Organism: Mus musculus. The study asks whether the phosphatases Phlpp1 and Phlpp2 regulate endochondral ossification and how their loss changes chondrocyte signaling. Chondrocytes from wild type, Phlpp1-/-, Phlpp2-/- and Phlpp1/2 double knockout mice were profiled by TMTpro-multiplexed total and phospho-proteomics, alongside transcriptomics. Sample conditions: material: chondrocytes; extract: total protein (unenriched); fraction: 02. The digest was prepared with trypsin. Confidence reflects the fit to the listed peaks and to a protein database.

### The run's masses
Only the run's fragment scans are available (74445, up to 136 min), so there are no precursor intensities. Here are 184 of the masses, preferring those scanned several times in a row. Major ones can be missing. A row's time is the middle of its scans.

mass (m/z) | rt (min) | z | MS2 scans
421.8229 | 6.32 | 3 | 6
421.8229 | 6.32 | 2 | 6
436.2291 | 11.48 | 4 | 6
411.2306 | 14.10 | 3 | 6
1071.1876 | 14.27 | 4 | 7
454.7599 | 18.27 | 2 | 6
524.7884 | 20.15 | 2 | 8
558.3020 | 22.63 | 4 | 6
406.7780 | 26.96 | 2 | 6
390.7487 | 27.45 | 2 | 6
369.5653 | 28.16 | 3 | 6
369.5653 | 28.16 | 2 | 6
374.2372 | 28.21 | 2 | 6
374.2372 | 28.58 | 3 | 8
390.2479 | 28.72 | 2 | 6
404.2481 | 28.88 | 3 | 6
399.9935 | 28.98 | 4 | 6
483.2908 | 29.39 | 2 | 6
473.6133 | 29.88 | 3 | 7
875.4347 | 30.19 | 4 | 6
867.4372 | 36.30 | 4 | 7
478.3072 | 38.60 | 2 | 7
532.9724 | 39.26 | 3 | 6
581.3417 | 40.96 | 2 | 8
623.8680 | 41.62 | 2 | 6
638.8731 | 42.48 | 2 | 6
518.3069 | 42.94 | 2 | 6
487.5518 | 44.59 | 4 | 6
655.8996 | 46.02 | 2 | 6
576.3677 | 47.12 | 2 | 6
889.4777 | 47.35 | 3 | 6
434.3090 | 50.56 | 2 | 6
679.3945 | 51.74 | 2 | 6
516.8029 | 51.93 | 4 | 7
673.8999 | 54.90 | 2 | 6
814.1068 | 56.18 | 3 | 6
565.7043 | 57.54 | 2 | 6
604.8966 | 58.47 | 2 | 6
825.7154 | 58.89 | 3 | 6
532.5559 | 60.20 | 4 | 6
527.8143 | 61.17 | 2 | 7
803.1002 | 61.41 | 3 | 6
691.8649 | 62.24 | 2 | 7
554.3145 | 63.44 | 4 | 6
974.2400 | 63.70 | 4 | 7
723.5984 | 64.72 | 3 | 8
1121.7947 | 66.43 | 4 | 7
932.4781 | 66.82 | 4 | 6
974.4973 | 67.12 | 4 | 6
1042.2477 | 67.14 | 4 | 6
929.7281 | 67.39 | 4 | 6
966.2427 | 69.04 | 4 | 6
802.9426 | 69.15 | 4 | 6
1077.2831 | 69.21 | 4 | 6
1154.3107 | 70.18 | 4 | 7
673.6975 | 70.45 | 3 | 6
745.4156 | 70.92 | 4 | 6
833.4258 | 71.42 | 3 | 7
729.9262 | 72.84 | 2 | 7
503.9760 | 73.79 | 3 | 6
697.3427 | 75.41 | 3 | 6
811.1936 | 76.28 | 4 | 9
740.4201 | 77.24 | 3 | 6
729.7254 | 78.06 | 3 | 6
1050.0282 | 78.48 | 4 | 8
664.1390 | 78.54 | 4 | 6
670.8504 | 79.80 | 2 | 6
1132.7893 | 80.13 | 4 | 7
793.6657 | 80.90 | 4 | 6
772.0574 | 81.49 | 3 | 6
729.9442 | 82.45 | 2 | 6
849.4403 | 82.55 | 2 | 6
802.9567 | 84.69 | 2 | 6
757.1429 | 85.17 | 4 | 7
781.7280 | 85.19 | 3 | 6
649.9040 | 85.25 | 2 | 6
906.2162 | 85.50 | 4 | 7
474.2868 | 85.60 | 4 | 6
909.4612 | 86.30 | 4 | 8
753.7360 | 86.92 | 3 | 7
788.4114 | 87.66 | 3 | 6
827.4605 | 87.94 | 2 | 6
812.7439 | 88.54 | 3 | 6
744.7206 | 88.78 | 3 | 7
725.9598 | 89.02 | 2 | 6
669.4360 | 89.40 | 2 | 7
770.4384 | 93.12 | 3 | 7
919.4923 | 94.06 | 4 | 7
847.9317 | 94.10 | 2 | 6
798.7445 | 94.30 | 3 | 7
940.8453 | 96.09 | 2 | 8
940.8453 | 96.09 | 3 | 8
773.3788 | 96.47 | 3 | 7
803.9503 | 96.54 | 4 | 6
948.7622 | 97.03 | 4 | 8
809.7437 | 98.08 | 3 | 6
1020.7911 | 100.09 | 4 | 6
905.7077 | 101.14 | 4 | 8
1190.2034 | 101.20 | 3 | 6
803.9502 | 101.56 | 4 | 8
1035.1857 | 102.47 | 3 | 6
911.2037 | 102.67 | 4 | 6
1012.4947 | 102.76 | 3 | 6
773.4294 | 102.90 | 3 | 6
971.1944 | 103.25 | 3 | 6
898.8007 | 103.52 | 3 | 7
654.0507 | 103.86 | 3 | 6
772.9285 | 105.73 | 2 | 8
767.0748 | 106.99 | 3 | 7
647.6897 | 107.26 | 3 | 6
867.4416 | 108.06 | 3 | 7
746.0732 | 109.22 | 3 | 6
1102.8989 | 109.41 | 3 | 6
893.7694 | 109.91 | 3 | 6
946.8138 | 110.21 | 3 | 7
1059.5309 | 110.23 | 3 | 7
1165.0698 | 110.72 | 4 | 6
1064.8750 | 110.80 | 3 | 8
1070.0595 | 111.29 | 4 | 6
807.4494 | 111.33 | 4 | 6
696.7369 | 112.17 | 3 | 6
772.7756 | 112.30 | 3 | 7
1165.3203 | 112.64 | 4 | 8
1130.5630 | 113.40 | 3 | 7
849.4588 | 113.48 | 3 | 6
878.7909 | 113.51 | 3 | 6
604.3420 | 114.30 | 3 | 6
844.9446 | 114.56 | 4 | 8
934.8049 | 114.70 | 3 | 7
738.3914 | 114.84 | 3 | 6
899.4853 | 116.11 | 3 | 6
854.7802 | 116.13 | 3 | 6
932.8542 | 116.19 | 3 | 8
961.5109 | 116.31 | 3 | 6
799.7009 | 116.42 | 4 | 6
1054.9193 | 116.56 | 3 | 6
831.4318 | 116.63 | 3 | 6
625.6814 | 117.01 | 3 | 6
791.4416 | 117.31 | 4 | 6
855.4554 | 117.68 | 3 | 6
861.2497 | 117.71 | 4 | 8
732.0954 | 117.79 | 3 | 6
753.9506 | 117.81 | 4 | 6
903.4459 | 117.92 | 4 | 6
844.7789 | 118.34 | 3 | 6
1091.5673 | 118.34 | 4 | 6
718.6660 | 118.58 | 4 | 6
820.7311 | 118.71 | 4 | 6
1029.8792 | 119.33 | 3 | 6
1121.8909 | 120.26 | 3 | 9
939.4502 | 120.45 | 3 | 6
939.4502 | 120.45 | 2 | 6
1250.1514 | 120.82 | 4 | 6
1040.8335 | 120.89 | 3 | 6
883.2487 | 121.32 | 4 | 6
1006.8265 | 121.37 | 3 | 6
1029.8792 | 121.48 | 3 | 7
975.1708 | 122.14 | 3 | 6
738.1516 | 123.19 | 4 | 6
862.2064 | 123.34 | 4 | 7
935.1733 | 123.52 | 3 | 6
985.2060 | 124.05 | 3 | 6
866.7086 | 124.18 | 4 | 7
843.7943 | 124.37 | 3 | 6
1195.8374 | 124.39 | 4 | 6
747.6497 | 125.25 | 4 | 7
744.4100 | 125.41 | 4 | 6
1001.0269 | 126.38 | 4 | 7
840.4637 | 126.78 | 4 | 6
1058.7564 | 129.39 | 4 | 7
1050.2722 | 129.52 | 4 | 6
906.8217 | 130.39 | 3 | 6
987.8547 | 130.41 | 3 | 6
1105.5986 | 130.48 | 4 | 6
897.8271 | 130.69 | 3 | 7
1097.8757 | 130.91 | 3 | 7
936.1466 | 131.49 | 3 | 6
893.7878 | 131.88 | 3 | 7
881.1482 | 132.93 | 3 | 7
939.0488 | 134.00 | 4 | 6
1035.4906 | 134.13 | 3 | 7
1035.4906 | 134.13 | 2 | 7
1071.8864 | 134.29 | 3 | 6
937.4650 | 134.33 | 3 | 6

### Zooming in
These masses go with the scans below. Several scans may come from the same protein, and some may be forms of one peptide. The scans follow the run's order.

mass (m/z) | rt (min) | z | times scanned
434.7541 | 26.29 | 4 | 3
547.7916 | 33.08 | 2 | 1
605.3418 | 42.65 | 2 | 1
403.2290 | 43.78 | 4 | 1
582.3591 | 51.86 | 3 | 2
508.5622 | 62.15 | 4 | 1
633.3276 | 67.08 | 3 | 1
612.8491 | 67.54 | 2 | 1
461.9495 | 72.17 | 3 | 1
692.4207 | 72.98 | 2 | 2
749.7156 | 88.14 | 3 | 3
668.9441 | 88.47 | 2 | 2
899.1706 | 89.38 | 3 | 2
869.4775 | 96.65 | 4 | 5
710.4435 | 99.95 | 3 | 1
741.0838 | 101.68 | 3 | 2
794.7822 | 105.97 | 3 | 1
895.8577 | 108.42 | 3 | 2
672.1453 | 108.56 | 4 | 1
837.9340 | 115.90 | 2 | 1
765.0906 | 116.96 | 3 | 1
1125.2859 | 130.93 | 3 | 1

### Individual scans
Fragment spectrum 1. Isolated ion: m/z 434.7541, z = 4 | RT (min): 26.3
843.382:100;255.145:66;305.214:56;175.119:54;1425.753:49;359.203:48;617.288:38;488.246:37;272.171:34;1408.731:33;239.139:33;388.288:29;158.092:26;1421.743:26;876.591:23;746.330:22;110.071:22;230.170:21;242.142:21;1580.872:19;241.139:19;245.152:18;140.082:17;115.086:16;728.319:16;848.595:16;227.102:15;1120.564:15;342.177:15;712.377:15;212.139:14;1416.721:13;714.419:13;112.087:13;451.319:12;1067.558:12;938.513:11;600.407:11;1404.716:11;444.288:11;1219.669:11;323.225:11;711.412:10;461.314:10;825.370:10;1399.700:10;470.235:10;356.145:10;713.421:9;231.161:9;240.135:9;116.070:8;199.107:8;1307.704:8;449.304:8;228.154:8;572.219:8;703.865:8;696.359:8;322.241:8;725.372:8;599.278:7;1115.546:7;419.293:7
Best hit: [TMTpro]-RK[TMTpro]PEEESPR - very high, 99%
Protein: Nuclear autoantigenic sperm protein (Nasp, Q99MD9)
Assigned peaks:
m/z 112.09: imm(R-NH3)
m/z 158.09: y1-NH3
m/z 175.12: y1
m/z 199.11: int. PE-CO
m/z 227.10: int. PE
m/z 231.16: b1++
m/z 255.15: y2-NH3
m/z 272.17: y2
m/z 305.21: cleaved tag
m/z 342.18: y3-NH3
m/z 356.15: int. PEE
m/z 359.20: y3
m/z 461.31: b1
m/z 470.24: y4-H2O
m/z 488.25: y4
m/z 572.22: int. PEEES
m/z 599.28: y5-H2O
m/z 617.29: y5
m/z 728.32: y6-H2O
m/z 746.33: y6
m/z 825.37: y7-H2O
m/z 843.38: y7
m/z 876.59: b2-NH3

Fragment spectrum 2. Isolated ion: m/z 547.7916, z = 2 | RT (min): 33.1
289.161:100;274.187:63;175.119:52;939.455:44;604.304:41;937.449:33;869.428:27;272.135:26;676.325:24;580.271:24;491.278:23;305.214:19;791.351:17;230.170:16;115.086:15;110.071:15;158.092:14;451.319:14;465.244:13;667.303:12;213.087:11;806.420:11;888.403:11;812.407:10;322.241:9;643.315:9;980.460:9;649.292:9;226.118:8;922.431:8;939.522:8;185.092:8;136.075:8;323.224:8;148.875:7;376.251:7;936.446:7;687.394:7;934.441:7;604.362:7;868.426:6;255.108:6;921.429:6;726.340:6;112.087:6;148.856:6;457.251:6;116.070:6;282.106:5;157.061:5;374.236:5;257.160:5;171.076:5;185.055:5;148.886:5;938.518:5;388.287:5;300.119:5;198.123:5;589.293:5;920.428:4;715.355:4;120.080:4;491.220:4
Best hit: [TMTpro]-ADLSN[Deamidated]NR - very high, 98%
Protein: Beta-glucuronidase (Gusb, P12265)
Assigned peaks:
m/z 112.09: imm(R-NH3)
m/z 158.09: y1-NH3
m/z 175.12: y1
m/z 272.14: y2-NH3
m/z 289.16: y2
m/z 305.21: cleaved tag
m/z 376.25: b1
m/z 491.22: y4
m/z 491.28: b2
m/z 604.30: y5
m/z 604.36: b3
m/z 806.42: b5

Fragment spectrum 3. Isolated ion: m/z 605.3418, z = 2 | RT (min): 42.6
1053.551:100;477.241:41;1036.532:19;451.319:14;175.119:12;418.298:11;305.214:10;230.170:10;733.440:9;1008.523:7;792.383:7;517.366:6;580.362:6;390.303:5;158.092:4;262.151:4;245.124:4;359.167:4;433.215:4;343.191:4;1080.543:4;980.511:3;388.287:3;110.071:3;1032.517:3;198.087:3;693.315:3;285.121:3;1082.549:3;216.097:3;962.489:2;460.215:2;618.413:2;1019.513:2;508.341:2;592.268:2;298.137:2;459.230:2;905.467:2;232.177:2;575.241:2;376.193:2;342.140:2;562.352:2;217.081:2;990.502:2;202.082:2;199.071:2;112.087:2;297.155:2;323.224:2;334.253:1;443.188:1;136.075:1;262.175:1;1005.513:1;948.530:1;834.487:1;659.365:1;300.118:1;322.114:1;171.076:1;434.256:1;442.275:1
Best hit: [TMTpro]-IVTDTNSR - very high, 99%
Protein: Rho GTPase-activating protein 17 (Arhgap17, Q3UIA2)
Assigned peaks:
m/z 112.09: imm(R-NH3)
m/z 158.09: y1-NH3
m/z 175.12: y1
m/z 245.12: y2-NH3
m/z 262.15: y2
m/z 305.21: cleaved tag
m/z 359.17: y3-NH3
m/z 376.19: y3
m/z 390.30: a1
m/z 418.30: b1
m/z 459.23: y4-H2O
m/z 460.22: y4-NH3
m/z 477.24: y4
m/z 517.37: b2
m/z 575.24: y5-NH3
m/z 592.27: y5
m/z 618.41: b3
m/z 693.32: y6
m/z 733.44: b4
m/z 792.38: y7
m/z 834.49: b5
m/z 948.53: b6

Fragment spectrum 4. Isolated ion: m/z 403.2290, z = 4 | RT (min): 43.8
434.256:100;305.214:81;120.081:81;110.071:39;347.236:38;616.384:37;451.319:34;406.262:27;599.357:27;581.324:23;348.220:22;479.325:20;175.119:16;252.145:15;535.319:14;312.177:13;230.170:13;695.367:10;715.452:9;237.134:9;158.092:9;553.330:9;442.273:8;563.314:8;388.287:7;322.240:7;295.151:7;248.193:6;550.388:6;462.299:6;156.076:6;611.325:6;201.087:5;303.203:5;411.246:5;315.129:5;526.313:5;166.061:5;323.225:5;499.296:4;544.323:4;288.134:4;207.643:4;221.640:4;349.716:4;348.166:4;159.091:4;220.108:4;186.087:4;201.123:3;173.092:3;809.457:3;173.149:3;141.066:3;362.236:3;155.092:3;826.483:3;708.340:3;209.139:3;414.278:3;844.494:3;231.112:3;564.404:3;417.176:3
Best hit: no peptide assigned

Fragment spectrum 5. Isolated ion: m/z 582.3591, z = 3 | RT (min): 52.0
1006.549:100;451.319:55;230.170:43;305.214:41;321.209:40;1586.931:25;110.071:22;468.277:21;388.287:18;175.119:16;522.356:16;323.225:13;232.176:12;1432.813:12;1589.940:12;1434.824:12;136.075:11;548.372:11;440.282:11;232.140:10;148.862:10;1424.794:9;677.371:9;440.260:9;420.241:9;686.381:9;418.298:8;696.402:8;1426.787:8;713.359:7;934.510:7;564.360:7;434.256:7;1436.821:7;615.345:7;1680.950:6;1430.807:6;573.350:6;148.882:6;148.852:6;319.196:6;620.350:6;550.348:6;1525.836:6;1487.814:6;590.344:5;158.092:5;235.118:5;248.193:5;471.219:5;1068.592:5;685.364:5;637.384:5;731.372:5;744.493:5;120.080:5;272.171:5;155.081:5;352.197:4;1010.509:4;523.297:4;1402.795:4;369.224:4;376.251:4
Best hit: [TMTpro]-EK[TMTpro]IEDAK[TMTpro] - high, 90%
Protein: Nuclear autoantigenic sperm protein (Nasp, Q99MD9)
Assigned peaks:
m/z 305.21: cleaved tag
m/z 319.20: y3++
m/z 434.26: b1
m/z 440.26: y5++
m/z 451.32: y1
m/z 522.36: y2
m/z 637.38: y3

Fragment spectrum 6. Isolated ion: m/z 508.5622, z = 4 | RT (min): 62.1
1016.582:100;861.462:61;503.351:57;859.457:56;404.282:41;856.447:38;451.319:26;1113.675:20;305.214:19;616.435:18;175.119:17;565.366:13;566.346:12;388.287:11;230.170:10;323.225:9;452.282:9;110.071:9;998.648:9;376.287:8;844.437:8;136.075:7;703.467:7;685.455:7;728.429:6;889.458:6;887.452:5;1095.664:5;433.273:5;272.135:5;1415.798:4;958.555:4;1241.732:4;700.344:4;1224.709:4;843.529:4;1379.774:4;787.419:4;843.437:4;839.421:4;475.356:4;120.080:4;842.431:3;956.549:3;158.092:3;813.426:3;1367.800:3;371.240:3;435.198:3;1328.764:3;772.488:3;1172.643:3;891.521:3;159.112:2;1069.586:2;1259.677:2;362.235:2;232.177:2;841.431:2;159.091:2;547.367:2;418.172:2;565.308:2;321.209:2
Best hit: [TMTpro]-VVLSSQDK[TMTpro]DK[TMTpro] - very high, 99%
Protein: BOS complex subunit NOMO1 (Nomo1, Q6GQT9)
Assigned peaks:
m/z 305.21: cleaved tag
m/z 376.29: a1
m/z 404.28: b1
m/z 451.32: y1
m/z 475.36: a2
m/z 503.35: b2
m/z 566.35: y2
m/z 616.44: b3
m/z 685.46: b4-H2O
m/z 703.47: b4
m/z 772.49: b5-H2O
m/z 998.65: y3
m/z 1095.66: y4-H2O
m/z 1113.68: y4
m/z 1224.71: y5-NH3
m/z 1241.73: y5
m/z 1328.76: y6
m/z 1415.80: y7

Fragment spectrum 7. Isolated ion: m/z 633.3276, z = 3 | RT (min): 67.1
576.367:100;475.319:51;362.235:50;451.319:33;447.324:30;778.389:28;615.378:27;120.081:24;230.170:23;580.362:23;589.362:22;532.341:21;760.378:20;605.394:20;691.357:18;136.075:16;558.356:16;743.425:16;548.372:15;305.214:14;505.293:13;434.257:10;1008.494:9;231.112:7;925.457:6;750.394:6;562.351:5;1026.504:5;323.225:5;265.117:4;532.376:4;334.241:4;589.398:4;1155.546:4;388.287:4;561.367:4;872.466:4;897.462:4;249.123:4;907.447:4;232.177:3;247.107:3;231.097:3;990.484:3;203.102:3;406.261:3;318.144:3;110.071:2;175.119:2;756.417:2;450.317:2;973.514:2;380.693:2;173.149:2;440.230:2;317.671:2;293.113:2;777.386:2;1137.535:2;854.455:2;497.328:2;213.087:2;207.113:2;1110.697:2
Best hit: [TMTpro]-EAEGSFTEYEK[TMTpro] - very high, 99%
Protein: Nuclear autoantigenic sperm protein (Nasp, Q99MD9)
Assigned peaks:
m/z 120.08: imm(F)
m/z 136.08: imm(Y)
m/z 305.21: cleaved tag
m/z 406.26: a1
m/z 434.26: b1
m/z 451.32: y1
m/z 505.29: b2
m/z 562.35: y2-H2O
m/z 580.36: y2
m/z 691.36: b4
m/z 743.43: y3
m/z 750.39: a5
m/z 760.38: b5-H2O
m/z 778.39: b5
m/z 854.46: y4-H2O
m/z 872.47: y4
m/z 897.46: a6
m/z 907.45: b6-H2O
m/z 925.46: b6
m/z 973.51: y5
m/z 1008.49: b7-H2O
m/z 1026.50: b7
m/z 1137.54: b8-H2O
m/z 1155.55: b8

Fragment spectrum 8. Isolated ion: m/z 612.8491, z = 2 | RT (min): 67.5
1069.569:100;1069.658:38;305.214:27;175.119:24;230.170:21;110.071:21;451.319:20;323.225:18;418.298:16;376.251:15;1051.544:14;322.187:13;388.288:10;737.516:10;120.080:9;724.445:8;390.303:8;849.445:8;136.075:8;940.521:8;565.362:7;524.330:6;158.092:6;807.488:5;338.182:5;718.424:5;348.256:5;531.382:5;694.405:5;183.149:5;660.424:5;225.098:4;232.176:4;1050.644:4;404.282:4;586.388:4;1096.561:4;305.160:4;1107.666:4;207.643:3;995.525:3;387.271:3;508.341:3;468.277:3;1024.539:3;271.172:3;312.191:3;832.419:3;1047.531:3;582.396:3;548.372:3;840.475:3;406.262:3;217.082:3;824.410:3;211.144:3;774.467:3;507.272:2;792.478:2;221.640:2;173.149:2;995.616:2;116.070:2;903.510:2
Best hit: [TMTpro]-APITSEFR - high, 95%
Protein: AMMECR1-like protein (Ammecr1l, Q8JZZ6)
Assigned peaks:
m/z 120.08: imm(F)
m/z 158.09: y1-NH3
m/z 175.12: y1
m/z 305.16: y2-NH3
m/z 305.21: cleaved tag
m/z 322.19: y2
m/z 348.26: a1
m/z 376.25: b1
m/z 586.39: b3
m/z 774.47: b5
m/z 832.42: y7-NH3
m/z 849.45: y7
m/z 903.51: b6

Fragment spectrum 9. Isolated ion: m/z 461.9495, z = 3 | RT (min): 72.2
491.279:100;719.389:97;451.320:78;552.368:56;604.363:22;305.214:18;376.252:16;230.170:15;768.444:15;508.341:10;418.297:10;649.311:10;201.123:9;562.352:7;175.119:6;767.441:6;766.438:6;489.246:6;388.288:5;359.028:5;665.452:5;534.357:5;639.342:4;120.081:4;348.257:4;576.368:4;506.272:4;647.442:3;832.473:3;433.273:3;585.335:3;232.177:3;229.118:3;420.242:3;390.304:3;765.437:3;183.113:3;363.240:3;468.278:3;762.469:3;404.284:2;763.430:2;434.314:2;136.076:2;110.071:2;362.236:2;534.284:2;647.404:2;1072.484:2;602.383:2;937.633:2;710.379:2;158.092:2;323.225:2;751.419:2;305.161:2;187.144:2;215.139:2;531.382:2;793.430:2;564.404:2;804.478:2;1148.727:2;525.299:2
Best hit: [TMTpro]-ADIDLTK[TMTpro] - high, 85% or [TMTpro]-ADLDITK[TMTpro] - very low, 15%
Protein: Small ribosomal subunit protein uS13 (Rps18, P62270) (or a close relative)
Assigned peaks (best match):
m/z 187.14: int. LT-CO
m/z 201.12: int. DI-CO
m/z 215.14: int. LT
m/z 229.12: int. DI
m/z 305.21: cleaved tag
m/z 348.26: a1
m/z 376.25: b1
m/z 451.32: y1
m/z 491.28: b2
m/z 534.36: y2-H2O
m/z 552.37: y2
m/z 576.37: a3
m/z 604.36: b3
m/z 647.44: y3-H2O
m/z 665.45: y3
m/z 719.39: b4
m/z 762.47: y4-H2O
m/z 804.48: a5
m/z 832.47: b5

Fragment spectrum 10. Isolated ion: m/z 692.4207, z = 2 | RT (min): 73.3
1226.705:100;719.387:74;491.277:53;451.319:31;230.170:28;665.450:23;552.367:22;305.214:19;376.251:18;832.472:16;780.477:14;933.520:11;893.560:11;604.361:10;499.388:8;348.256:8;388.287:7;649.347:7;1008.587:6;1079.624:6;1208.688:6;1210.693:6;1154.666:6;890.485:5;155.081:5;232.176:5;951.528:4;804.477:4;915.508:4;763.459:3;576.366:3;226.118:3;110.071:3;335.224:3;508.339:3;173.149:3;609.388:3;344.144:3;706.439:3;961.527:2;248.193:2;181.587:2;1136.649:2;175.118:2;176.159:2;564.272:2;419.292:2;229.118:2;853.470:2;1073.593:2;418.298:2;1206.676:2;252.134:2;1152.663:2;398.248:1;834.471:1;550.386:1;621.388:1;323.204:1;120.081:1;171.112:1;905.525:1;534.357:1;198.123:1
The same neutral mass as scan 9, in a different charge state. Shared peaks include scan 9's b1, b2, b3, b4, b5, y1, y2 and y3.
Best hit: [TMTpro]-ADIDLTK[TMTpro] - high, 85% or [TMTpro]-ADLDITK[TMTpro] - very low, 15%
Protein: Small ribosomal subunit protein uS13 (Rps18, P62270) (or a close relative)
Assigned peaks (best match):
m/z 229.12: int. DI
m/z 305.21: cleaved tag
m/z 344.14: int. DID
m/z 348.26: a1
m/z 376.25: b1
m/z 451.32: y1
m/z 491.28: b2
m/z 534.36: y2-H2O
m/z 552.37: y2
m/z 576.37: a3
m/z 604.36: b3
m/z 665.45: y3
m/z 719.39: b4
m/z 780.48: y4
m/z 804.48: a5
m/z 832.47: b5
m/z 893.56: y5
m/z 905.53: a6
m/z 915.51: b6-H2O
m/z 933.52: b6
m/z 1008.59: y6
Looks chimeric with: [TMTpro]-GETGALGAPGAPGPPGSPGPAGPTGK[TMTpro] (4+), giving y2 508.34, y3 609.39, b4 649.35, y4 706.44, y5 763.46, b7 890.49, b8 961.53

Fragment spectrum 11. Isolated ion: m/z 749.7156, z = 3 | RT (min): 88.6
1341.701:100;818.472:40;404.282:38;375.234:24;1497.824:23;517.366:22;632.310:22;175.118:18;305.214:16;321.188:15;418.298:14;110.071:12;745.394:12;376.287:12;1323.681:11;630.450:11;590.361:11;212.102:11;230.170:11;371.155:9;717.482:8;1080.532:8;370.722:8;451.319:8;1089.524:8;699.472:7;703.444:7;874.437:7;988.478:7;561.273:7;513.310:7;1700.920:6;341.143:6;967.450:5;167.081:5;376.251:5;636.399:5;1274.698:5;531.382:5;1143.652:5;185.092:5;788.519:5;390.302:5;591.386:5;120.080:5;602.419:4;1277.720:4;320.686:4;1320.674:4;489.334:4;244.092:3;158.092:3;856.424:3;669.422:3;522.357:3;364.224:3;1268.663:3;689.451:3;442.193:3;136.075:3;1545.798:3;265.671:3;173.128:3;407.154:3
Best hit: [TMTpro]-VWLDPNETNEIANANSR - very high, 99%
Protein: Large ribosomal subunit protein eL19 (Rpl19, P84099)
Assigned peaks:
m/z 158.09: y1-NH3
m/z 175.12: y1
m/z 305.21: cleaved tag
m/z 341.14: int. PNE
m/z 376.29: a1
m/z 404.28: b1
m/z 442.19: int. PNET
m/z 561.27: y5
m/z 590.36: b2
m/z 632.31: y6
m/z 703.44: b3
m/z 745.39: y7
m/z 818.47: b4
m/z 856.42: y8-H2O
m/z 874.44: y8
m/z 988.48: y9
m/z 1089.52: y10

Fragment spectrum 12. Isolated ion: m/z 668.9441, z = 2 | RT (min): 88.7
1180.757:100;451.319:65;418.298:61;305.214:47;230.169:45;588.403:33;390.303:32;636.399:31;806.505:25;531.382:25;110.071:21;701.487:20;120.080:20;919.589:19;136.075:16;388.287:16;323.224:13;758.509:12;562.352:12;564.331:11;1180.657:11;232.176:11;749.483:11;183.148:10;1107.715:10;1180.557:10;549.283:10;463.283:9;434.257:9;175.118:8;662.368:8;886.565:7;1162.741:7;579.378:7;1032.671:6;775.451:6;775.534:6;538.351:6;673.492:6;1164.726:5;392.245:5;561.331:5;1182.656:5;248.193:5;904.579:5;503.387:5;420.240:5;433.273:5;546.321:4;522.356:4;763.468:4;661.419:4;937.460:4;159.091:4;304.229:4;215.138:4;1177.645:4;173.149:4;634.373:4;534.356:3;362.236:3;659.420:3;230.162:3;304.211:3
Best hit: [TMTpro]-LLGLGQK[TMTpro] - very high, 99%
Protein: Nuclear autoantigenic sperm protein (Nasp, Q99MD9)
Assigned peaks:
m/z 305.21: cleaved tag
m/z 390.30: a1
m/z 418.30: b1
m/z 451.32: y1
m/z 503.39: a2
m/z 531.38: b2
m/z 562.35: y2-NH3
m/z 579.38: y2
m/z 588.40: b3
m/z 636.40: y3
m/z 673.49: a4
m/z 701.49: b4
m/z 749.48: y4
m/z 758.51: b5
m/z 806.51: y5
m/z 886.57: b6
m/z 919.59: y6

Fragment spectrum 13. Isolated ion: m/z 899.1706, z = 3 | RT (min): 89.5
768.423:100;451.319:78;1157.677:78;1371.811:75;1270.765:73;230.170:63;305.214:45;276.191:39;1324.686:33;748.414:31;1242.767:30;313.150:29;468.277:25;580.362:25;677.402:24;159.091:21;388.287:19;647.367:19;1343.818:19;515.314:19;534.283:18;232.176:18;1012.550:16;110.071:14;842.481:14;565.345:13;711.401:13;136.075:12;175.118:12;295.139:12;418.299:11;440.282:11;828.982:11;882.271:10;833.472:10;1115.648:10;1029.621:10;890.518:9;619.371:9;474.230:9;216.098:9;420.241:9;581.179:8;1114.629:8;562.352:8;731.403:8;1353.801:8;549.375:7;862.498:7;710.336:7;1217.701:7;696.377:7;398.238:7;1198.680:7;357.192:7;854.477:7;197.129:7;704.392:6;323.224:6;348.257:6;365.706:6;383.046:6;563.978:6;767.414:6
Best hit: [TMTpro]-YK[TMTpro]EQLTPSQLMGMEK[TMTpro] - very high, 99%
Protein: Transcription factor A, mitochondrial (Tfam, P40630)
Assigned peaks:
m/z 136.08: imm(Y)
m/z 216.10: int. SQ
m/z 295.14: int. PSQ-H2O
m/z 305.21: cleaved tag
m/z 313.15: int. PSQ
m/z 440.28: a1
m/z 451.32: y1
m/z 468.28: b1
m/z 515.31: b3++
m/z 562.35: y2-H2O
m/z 580.36: y2
m/z 677.40: b6-H2O++
m/z 711.40: y3
m/z 768.42: y4
m/z 833.47: b9-H2O++
m/z 842.48: b9++
m/z 1012.55: y6
m/z 1029.62: b3
m/z 1157.68: b4
m/z 1242.77: a5
m/z 1270.77: b5
m/z 1324.69: y9
m/z 1343.82: a6
m/z 1353.80: b6-H2O
m/z 1371.81: b6

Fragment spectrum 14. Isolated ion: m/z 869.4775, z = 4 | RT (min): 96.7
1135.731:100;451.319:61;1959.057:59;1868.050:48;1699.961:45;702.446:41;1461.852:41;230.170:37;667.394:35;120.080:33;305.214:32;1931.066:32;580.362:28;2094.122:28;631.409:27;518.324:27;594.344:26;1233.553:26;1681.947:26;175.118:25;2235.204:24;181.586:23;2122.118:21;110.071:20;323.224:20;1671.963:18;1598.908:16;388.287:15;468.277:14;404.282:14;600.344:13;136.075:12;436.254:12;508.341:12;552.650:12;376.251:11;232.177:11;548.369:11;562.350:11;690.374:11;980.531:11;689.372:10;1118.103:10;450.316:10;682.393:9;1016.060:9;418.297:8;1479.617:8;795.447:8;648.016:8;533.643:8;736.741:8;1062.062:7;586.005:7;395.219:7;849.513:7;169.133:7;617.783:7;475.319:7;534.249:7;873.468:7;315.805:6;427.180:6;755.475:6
Best hit: [TMTpro]-AVLK[TMTpro]DPNDHTVC[Carbamidomethyl]YLLFANQSEK[TMTpro] - very high, 99%
Protein: NADH-cytochrome b5 reductase 3 (Cyb5r3, Q9DCN2)
Assigned peaks:
m/z 110.07: imm(H)
m/z 120.08: imm(F)
m/z 136.08: imm(Y)
m/z 305.21: cleaved tag
m/z 376.25: b1
m/z 451.32: y1
m/z 475.32: b2
m/z 533.64: b9+++
m/z 562.35: y2-H2O
m/z 580.36: y2
m/z 600.34: b11+++
m/z 667.39: y3
m/z 795.45: y4
m/z 980.53: y6
m/z 1118.10: b14++
m/z 1135.73: b5
m/z 1461.85: b8
m/z 1598.91: b9
m/z 1671.96: a10
m/z 1681.95: b10-H2O
m/z 1699.96: b10
m/z 1931.07: a12
m/z 1959.06: b12
m/z 2094.12: a13
m/z 2122.12: b13
m/z 2235.20: b14

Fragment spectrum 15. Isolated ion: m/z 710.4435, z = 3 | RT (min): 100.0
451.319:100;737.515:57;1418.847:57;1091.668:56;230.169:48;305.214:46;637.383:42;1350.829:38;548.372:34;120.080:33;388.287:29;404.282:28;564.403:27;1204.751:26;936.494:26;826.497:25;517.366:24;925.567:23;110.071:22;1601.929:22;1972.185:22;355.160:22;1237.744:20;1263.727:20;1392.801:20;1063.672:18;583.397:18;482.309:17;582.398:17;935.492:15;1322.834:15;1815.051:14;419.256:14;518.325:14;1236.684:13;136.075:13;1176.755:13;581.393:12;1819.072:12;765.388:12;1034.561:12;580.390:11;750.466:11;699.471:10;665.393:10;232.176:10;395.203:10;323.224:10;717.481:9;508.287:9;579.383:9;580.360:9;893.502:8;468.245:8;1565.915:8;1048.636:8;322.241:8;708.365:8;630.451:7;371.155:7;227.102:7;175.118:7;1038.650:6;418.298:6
Best hit: [TMTpro]-K[TMTpro]PEQIVDFLK[TMTpro] - very high, 99%
Protein: Serine/threonine-protein phosphatase 6 regulatory subunit 3 (Ppp6r3, Q922D4)
Assigned peaks:
m/z 120.08: imm(F)
m/z 305.21: cleaved tag
m/z 355.16: int. PEQ
m/z 451.32: y1
m/z 468.25: int. PEQI
m/z 482.31: b3++
m/z 564.40: y2
m/z 737.52: b1
m/z 826.50: y4
m/z 925.57: y5
m/z 1038.65: y6
m/z 1063.67: a4
m/z 1091.67: b4
m/z 1176.76: a5
m/z 1204.75: b5
m/z 1392.80: y9
m/z 1418.85: b7
m/z 1565.92: b8

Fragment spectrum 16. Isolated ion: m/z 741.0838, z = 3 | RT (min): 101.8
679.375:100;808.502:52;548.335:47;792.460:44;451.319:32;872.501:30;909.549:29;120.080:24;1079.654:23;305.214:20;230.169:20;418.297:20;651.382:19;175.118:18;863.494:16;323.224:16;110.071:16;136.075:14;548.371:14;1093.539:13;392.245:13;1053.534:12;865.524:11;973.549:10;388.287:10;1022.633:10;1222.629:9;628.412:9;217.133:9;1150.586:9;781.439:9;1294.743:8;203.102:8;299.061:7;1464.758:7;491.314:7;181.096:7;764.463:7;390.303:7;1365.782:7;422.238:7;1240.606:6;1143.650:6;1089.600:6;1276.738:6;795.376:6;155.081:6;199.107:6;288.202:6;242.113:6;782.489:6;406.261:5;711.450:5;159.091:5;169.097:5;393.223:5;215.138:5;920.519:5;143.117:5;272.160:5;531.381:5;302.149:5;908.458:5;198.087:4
Best hit: [TMTpro]-SVGMIAGGTGITPM[Oxidation]LQVIR - very high, 99%
Protein: NADH-cytochrome b5 reductase 3 (Cyb5r3, Q9DCN2)
Assigned peaks:
m/z 175.12: y1
m/z 272.16: int. TGI
m/z 288.20: y2
m/z 305.21: cleaved tag
m/z 392.25: b1
m/z 491.31: b2
m/z 548.34: b3
m/z 628.41: y5
m/z 651.38: a4
m/z 679.38: b4
m/z 711.45: y6-CH4SO
m/z 764.46: a5
m/z 792.46: b5
m/z 808.50: y7-CH4SO
m/z 863.49: b6
m/z 872.50: y7
m/z 909.55: y8-CH4SO
m/z 920.52: b7
m/z 973.55: y8
m/z 1022.63: y9-CH4SO
m/z 1079.65: y10-CH4SO
m/z 1143.65: y10
m/z 1294.74: y13-CH4SO
m/z 1365.78: y14-CH4SO

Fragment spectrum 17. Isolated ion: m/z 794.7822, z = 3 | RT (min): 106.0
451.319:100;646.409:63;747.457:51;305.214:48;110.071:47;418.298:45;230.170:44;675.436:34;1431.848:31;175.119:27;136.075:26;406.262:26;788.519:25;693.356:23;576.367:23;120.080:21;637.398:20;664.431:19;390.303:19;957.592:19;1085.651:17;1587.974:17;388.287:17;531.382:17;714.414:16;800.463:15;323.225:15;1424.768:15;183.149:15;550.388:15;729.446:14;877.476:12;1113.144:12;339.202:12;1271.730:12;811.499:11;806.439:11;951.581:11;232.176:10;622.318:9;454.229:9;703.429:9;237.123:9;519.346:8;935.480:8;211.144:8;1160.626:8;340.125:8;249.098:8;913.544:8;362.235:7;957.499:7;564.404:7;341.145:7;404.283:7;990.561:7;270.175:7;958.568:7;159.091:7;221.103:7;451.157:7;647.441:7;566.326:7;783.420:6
Best hit: [TMTpro]-ILDTPLQHSDFFNVK[TMTpro] - very high, 99%
Protein: Small ribosomal subunit protein uS2m (Mrps2, Q924T2)
Assigned peaks:
m/z 110.07: imm(H)
m/z 120.08: imm(F)
m/z 183.15: int. PL-CO
m/z 211.14: int. PL
m/z 305.21: cleaved tag
m/z 339.20: int. PLQ
m/z 340.13: int. HSD
m/z 390.30: a1
m/z 418.30: b1
m/z 451.32: y1
m/z 531.38: b2
m/z 550.39: y2
m/z 646.41: b3
m/z 664.43: y3
m/z 729.45: b4-H2O
m/z 747.46: b4
m/z 811.50: y4
m/z 957.50: b14-H2O++
m/z 957.59: b6
m/z 958.57: y5
m/z 1085.65: b7
m/z 1160.63: y7
m/z 1424.77: b10
Looks chimeric with: [TMTpro]-MGEAIETTQQLYPSLLER (3+), giving y1 175.12, b3 622.32, b4 693.36, y6 714.41, b5 806.44, y7 877.48, b6 935.48, y8 990.56

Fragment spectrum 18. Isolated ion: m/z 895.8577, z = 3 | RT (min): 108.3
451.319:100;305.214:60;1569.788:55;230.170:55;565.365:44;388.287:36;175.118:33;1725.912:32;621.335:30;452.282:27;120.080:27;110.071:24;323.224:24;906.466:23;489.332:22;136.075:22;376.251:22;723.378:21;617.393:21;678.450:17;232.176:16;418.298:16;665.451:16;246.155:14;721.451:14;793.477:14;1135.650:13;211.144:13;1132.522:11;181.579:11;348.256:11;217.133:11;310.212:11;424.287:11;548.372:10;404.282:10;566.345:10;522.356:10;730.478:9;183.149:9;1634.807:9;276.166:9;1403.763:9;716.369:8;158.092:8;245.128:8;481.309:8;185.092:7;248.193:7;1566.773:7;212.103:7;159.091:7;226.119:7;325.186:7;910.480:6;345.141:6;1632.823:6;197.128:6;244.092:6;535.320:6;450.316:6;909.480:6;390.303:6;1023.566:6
Best hit: [TMTpro]-FLIN[Deamidated]GK[TMTpro]PFYFQGVNK[TMTpro] - low, 50%
Protein: Beta-glucuronidase (Gusb, P12265), if the peptide is right
Assigned peaks:
m/z 120.08: imm(F)
m/z 136.08: imm(Y)
m/z 305.21: cleaved tag
m/z 424.29: a1
m/z 451.32: y1
m/z 452.28: b1
m/z 565.37: b2
m/z 678.45: b3
m/z 721.45: y4
m/z 793.48: b4
m/z 1403.76: y9

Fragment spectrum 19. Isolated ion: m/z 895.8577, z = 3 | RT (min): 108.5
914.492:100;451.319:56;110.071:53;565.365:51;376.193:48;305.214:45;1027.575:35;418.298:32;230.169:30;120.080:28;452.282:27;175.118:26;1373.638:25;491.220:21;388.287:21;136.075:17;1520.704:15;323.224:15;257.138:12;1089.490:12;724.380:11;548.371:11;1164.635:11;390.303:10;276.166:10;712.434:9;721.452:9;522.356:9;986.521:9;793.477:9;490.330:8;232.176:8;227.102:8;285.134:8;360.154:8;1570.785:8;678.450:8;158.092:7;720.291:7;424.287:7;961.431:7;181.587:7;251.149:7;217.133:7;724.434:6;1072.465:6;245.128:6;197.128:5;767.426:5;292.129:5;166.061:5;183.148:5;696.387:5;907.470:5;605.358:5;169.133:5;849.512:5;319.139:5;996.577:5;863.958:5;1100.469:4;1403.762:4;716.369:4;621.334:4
Best hit: [TMTpro]-FLIN[Deamidated]GK[TMTpro]PFYFQGVNK[TMTpro] - high, 90%
Protein: Beta-glucuronidase (Gusb, P12265)
Assigned peaks:
m/z 120.08: imm(F)
m/z 136.08: imm(Y)
m/z 305.21: cleaved tag
m/z 424.29: a1
m/z 451.32: y1
m/z 452.28: b1
m/z 565.37: b2
m/z 605.36: int. N[Deamidated]GK[TMTpro]
m/z 678.45: b3
m/z 721.45: y4
m/z 793.48: b4
m/z 849.51: y5
m/z 996.58: y6
m/z 1403.76: y9

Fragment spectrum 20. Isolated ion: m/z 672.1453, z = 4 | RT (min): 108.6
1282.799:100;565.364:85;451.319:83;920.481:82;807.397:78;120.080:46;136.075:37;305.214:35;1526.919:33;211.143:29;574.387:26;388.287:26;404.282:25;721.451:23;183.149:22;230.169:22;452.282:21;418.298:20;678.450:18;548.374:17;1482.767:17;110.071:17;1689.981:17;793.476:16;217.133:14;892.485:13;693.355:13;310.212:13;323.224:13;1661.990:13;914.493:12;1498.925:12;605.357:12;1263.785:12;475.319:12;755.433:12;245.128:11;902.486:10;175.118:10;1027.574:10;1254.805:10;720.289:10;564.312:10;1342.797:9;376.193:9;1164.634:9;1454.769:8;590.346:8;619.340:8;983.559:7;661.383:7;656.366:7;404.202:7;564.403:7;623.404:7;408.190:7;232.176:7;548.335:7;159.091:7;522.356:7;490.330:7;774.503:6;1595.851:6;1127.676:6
The same neutral mass as scan 19, at another charge and at about the same time. The peaks in common include scan 19's b1, b2, b3, b4, y1 and y4.
Best hit: [TMTpro]-FLIN[Deamidated]GK[TMTpro]PFYFQGVNK[TMTpro] - very high, 99%
Protein: Beta-glucuronidase (Gusb, P12265)
Assigned peaks:
m/z 120.08: imm(F)
m/z 136.08: imm(Y)
m/z 305.21: cleaved tag
m/z 408.19: int. PFY
m/z 451.32: y1
m/z 452.28: b1
m/z 548.34: y2-NH3
m/z 565.36: b2
m/z 605.36: int. N[Deamidated]GK[TMTpro]
m/z 678.45: b3
m/z 721.45: y4
m/z 793.48: b4
m/z 1254.81: a6
m/z 1282.80: b6
m/z 1498.93: a8
m/z 1526.92: b8
m/z 1661.99: a9
m/z 1689.98: b9

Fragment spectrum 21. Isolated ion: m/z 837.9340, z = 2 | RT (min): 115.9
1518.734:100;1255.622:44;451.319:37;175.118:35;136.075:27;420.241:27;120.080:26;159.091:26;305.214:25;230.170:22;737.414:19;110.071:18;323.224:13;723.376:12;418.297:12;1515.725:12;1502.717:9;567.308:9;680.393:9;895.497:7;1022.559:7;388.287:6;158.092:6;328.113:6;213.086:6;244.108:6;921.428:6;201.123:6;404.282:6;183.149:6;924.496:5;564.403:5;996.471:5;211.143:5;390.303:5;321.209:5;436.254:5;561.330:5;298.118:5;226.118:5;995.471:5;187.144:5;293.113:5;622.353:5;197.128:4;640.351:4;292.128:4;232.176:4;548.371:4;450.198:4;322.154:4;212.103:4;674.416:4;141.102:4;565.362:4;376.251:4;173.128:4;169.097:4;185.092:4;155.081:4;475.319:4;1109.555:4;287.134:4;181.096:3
Best hit: [TMTpro]-DFIGWVWYER - very high, 99%
Protein: Beta-glucuronidase (Gusb, P12265)
Assigned peaks:
m/z 120.08: imm(F)
m/z 136.08: imm(Y)
m/z 158.09: y1-NH3
m/z 159.09: imm(W)
m/z 175.12: y1
m/z 287.13: y2-NH3
m/z 305.21: cleaved tag
m/z 420.24: b1
m/z 450.20: y3-NH3
m/z 567.31: b2
m/z 680.39: b3
m/z 737.41: b4
m/z 921.43: y6-NH3
m/z 995.47: y7
m/z 996.47: y7 13C
m/z 1022.56: b6
m/z 1255.62: y9

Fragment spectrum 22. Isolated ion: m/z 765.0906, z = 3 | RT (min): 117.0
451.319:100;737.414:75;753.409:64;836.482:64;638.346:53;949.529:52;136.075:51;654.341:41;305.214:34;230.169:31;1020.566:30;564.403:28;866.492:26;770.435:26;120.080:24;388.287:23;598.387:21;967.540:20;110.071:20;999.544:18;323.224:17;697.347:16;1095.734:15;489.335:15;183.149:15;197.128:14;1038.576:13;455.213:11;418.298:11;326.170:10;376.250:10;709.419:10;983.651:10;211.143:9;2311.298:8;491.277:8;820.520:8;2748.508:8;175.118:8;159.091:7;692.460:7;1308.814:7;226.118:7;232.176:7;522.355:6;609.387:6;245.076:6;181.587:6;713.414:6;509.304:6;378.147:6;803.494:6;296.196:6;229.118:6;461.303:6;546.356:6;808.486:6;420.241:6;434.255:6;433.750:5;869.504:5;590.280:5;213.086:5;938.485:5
Best hit: [TMTpro]-EGYVLTAVEGTVGDFK[TMTpro] - very high, 99%
Protein: BOS complex subunit NOMO1 (Nomo1, Q6GQT9)
Assigned peaks:
m/z 120.08: imm(F)
m/z 136.08: imm(Y)
m/z 229.12: int. VE
m/z 305.21: cleaved tag
m/z 434.26: b1
m/z 451.32: y1
m/z 491.28: b2
m/z 598.39: y2
m/z 654.34: b3
m/z 713.41: y3
m/z 753.41: b4
m/z 770.44: y4
m/z 866.49: b5
m/z 869.50: y5
m/z 949.53: b6-H2O
m/z 967.54: b6
m/z 1020.57: b7-H2O
m/z 1038.58: b7

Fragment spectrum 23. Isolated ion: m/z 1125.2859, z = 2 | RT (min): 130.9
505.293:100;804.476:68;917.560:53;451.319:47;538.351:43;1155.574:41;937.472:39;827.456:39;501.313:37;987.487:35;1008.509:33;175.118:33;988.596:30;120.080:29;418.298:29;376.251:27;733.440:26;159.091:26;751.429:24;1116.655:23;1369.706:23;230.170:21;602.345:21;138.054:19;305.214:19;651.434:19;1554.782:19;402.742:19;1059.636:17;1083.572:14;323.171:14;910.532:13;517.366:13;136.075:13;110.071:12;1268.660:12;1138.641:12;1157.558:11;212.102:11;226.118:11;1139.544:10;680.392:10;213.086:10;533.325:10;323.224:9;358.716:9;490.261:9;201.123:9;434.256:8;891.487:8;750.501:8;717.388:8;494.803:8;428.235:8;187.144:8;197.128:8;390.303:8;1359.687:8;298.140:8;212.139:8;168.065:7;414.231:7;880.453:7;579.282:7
Best hit: no reliable match
A peptide near this m/z would explain some peaks: [TMTpro]-LVSEAIAAGIFNDLGSGSNIDLC[Carbamidomethyl]VISK[TMTpro] (3+), giving y1 451.32, b2 517.37, y2 538.35, y3 651.43, b4 733.44, y4 750.50, b5 804.48, y5 910.53, b6 917.56, b7 988.60, b8 1059.64, b9 1116.66, y7 1138.64

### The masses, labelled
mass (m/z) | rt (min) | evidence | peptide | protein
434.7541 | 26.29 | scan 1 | [TMTpro]-RK[TMTpro]PEEESPR | Nasp
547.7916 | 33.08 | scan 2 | [TMTpro]-ADLSN[Deamidated]NR | Gusb
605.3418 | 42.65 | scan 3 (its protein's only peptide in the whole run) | [TMTpro]-IVTDTNSR | Arhgap17 (rests on one peptide)
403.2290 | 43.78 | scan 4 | unassigned | -
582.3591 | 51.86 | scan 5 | [TMTpro]-EK[TMTpro]IEDAK[TMTpro] | Nasp
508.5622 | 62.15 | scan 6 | [TMTpro]-VVLSSQDK[TMTpro]DK[TMTpro] | Nomo1
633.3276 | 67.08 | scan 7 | [TMTpro]-EAEGSFTEYEK[TMTpro] | Nasp
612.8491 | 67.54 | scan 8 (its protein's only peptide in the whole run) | [TMTpro]-APITSEFR | Ammecr1l (rests on one peptide)
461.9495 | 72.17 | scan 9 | [TMTpro]-ADIDLTK[TMTpro] | Rps18 (or a close relative)
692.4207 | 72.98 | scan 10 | [TMTpro]-ADIDLTK[TMTpro] | Rps18 (or a close relative)
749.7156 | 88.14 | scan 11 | [TMTpro]-VWLDPNETNEIANANSR | Rpl19
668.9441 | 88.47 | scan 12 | [TMTpro]-LLGLGQK[TMTpro] | Nasp
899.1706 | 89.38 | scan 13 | [TMTpro]-YK[TMTpro]EQLTPSQLMGMEK[TMTpro] | Tfam
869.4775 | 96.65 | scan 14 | [TMTpro]-AVLK[TMTpro]DPNDHTVC[Carbamidomethyl]YLLFANQSEK[TMTpro] | Cyb5r3
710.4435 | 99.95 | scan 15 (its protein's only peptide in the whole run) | [TMTpro]-K[TMTpro]PEQIVDFLK[TMTpro] | Ppp6r3 (rests on one peptide)
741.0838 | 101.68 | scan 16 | [TMTpro]-SVGMIAGGTGITPM[Oxidation]LQVIR | Cyb5r3
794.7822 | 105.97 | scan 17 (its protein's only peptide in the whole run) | [TMTpro]-ILDTPLQHSDFFNVK[TMTpro] | Mrps2 (rests on one peptide)
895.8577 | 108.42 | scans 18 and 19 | [TMTpro]-FLIN[Deamidated]GK[TMTpro]PFYFQGVNK[TMTpro] | Gusb
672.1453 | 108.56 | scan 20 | [TMTpro]-FLIN[Deamidated]GK[TMTpro]PFYFQGVNK[TMTpro] | Gusb
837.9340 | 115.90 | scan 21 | [TMTpro]-DFIGWVWYER | Gusb
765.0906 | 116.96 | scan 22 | [TMTpro]-EGYVLTAVEGTVGDFK[TMTpro] | Nomo1
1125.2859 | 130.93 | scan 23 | unassigned | -

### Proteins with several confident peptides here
- Scans 1, 5, 7 and 12: 4 peptides of Nuclear autoantigenic sperm protein (Nasp, Q99MD9). These scans cover residues 46-52, 613-623, 637-643 and 706-714 of its 773 residues.
- Scans 2, 19, 20 and 21: 3 peptides of Beta-glucuronidase (Gusb, P12265). These scans cover residues 49-55, 94-103 and 332-346 of its 648 residues. Scan 18 may belong here too.
- Scans 6 and 22: 2 peptides of BOS complex subunit NOMO1 (Nomo1, Q6GQT9). These scans cover residues 423-432 and 848-863 of its 1214 residues.
- Scans 14 and 16: 2 peptides of NADH-cytochrome b5 reductase 3 (Cyb5r3, Q9DCN2). These scans cover residues 174-214 of its 301 residues.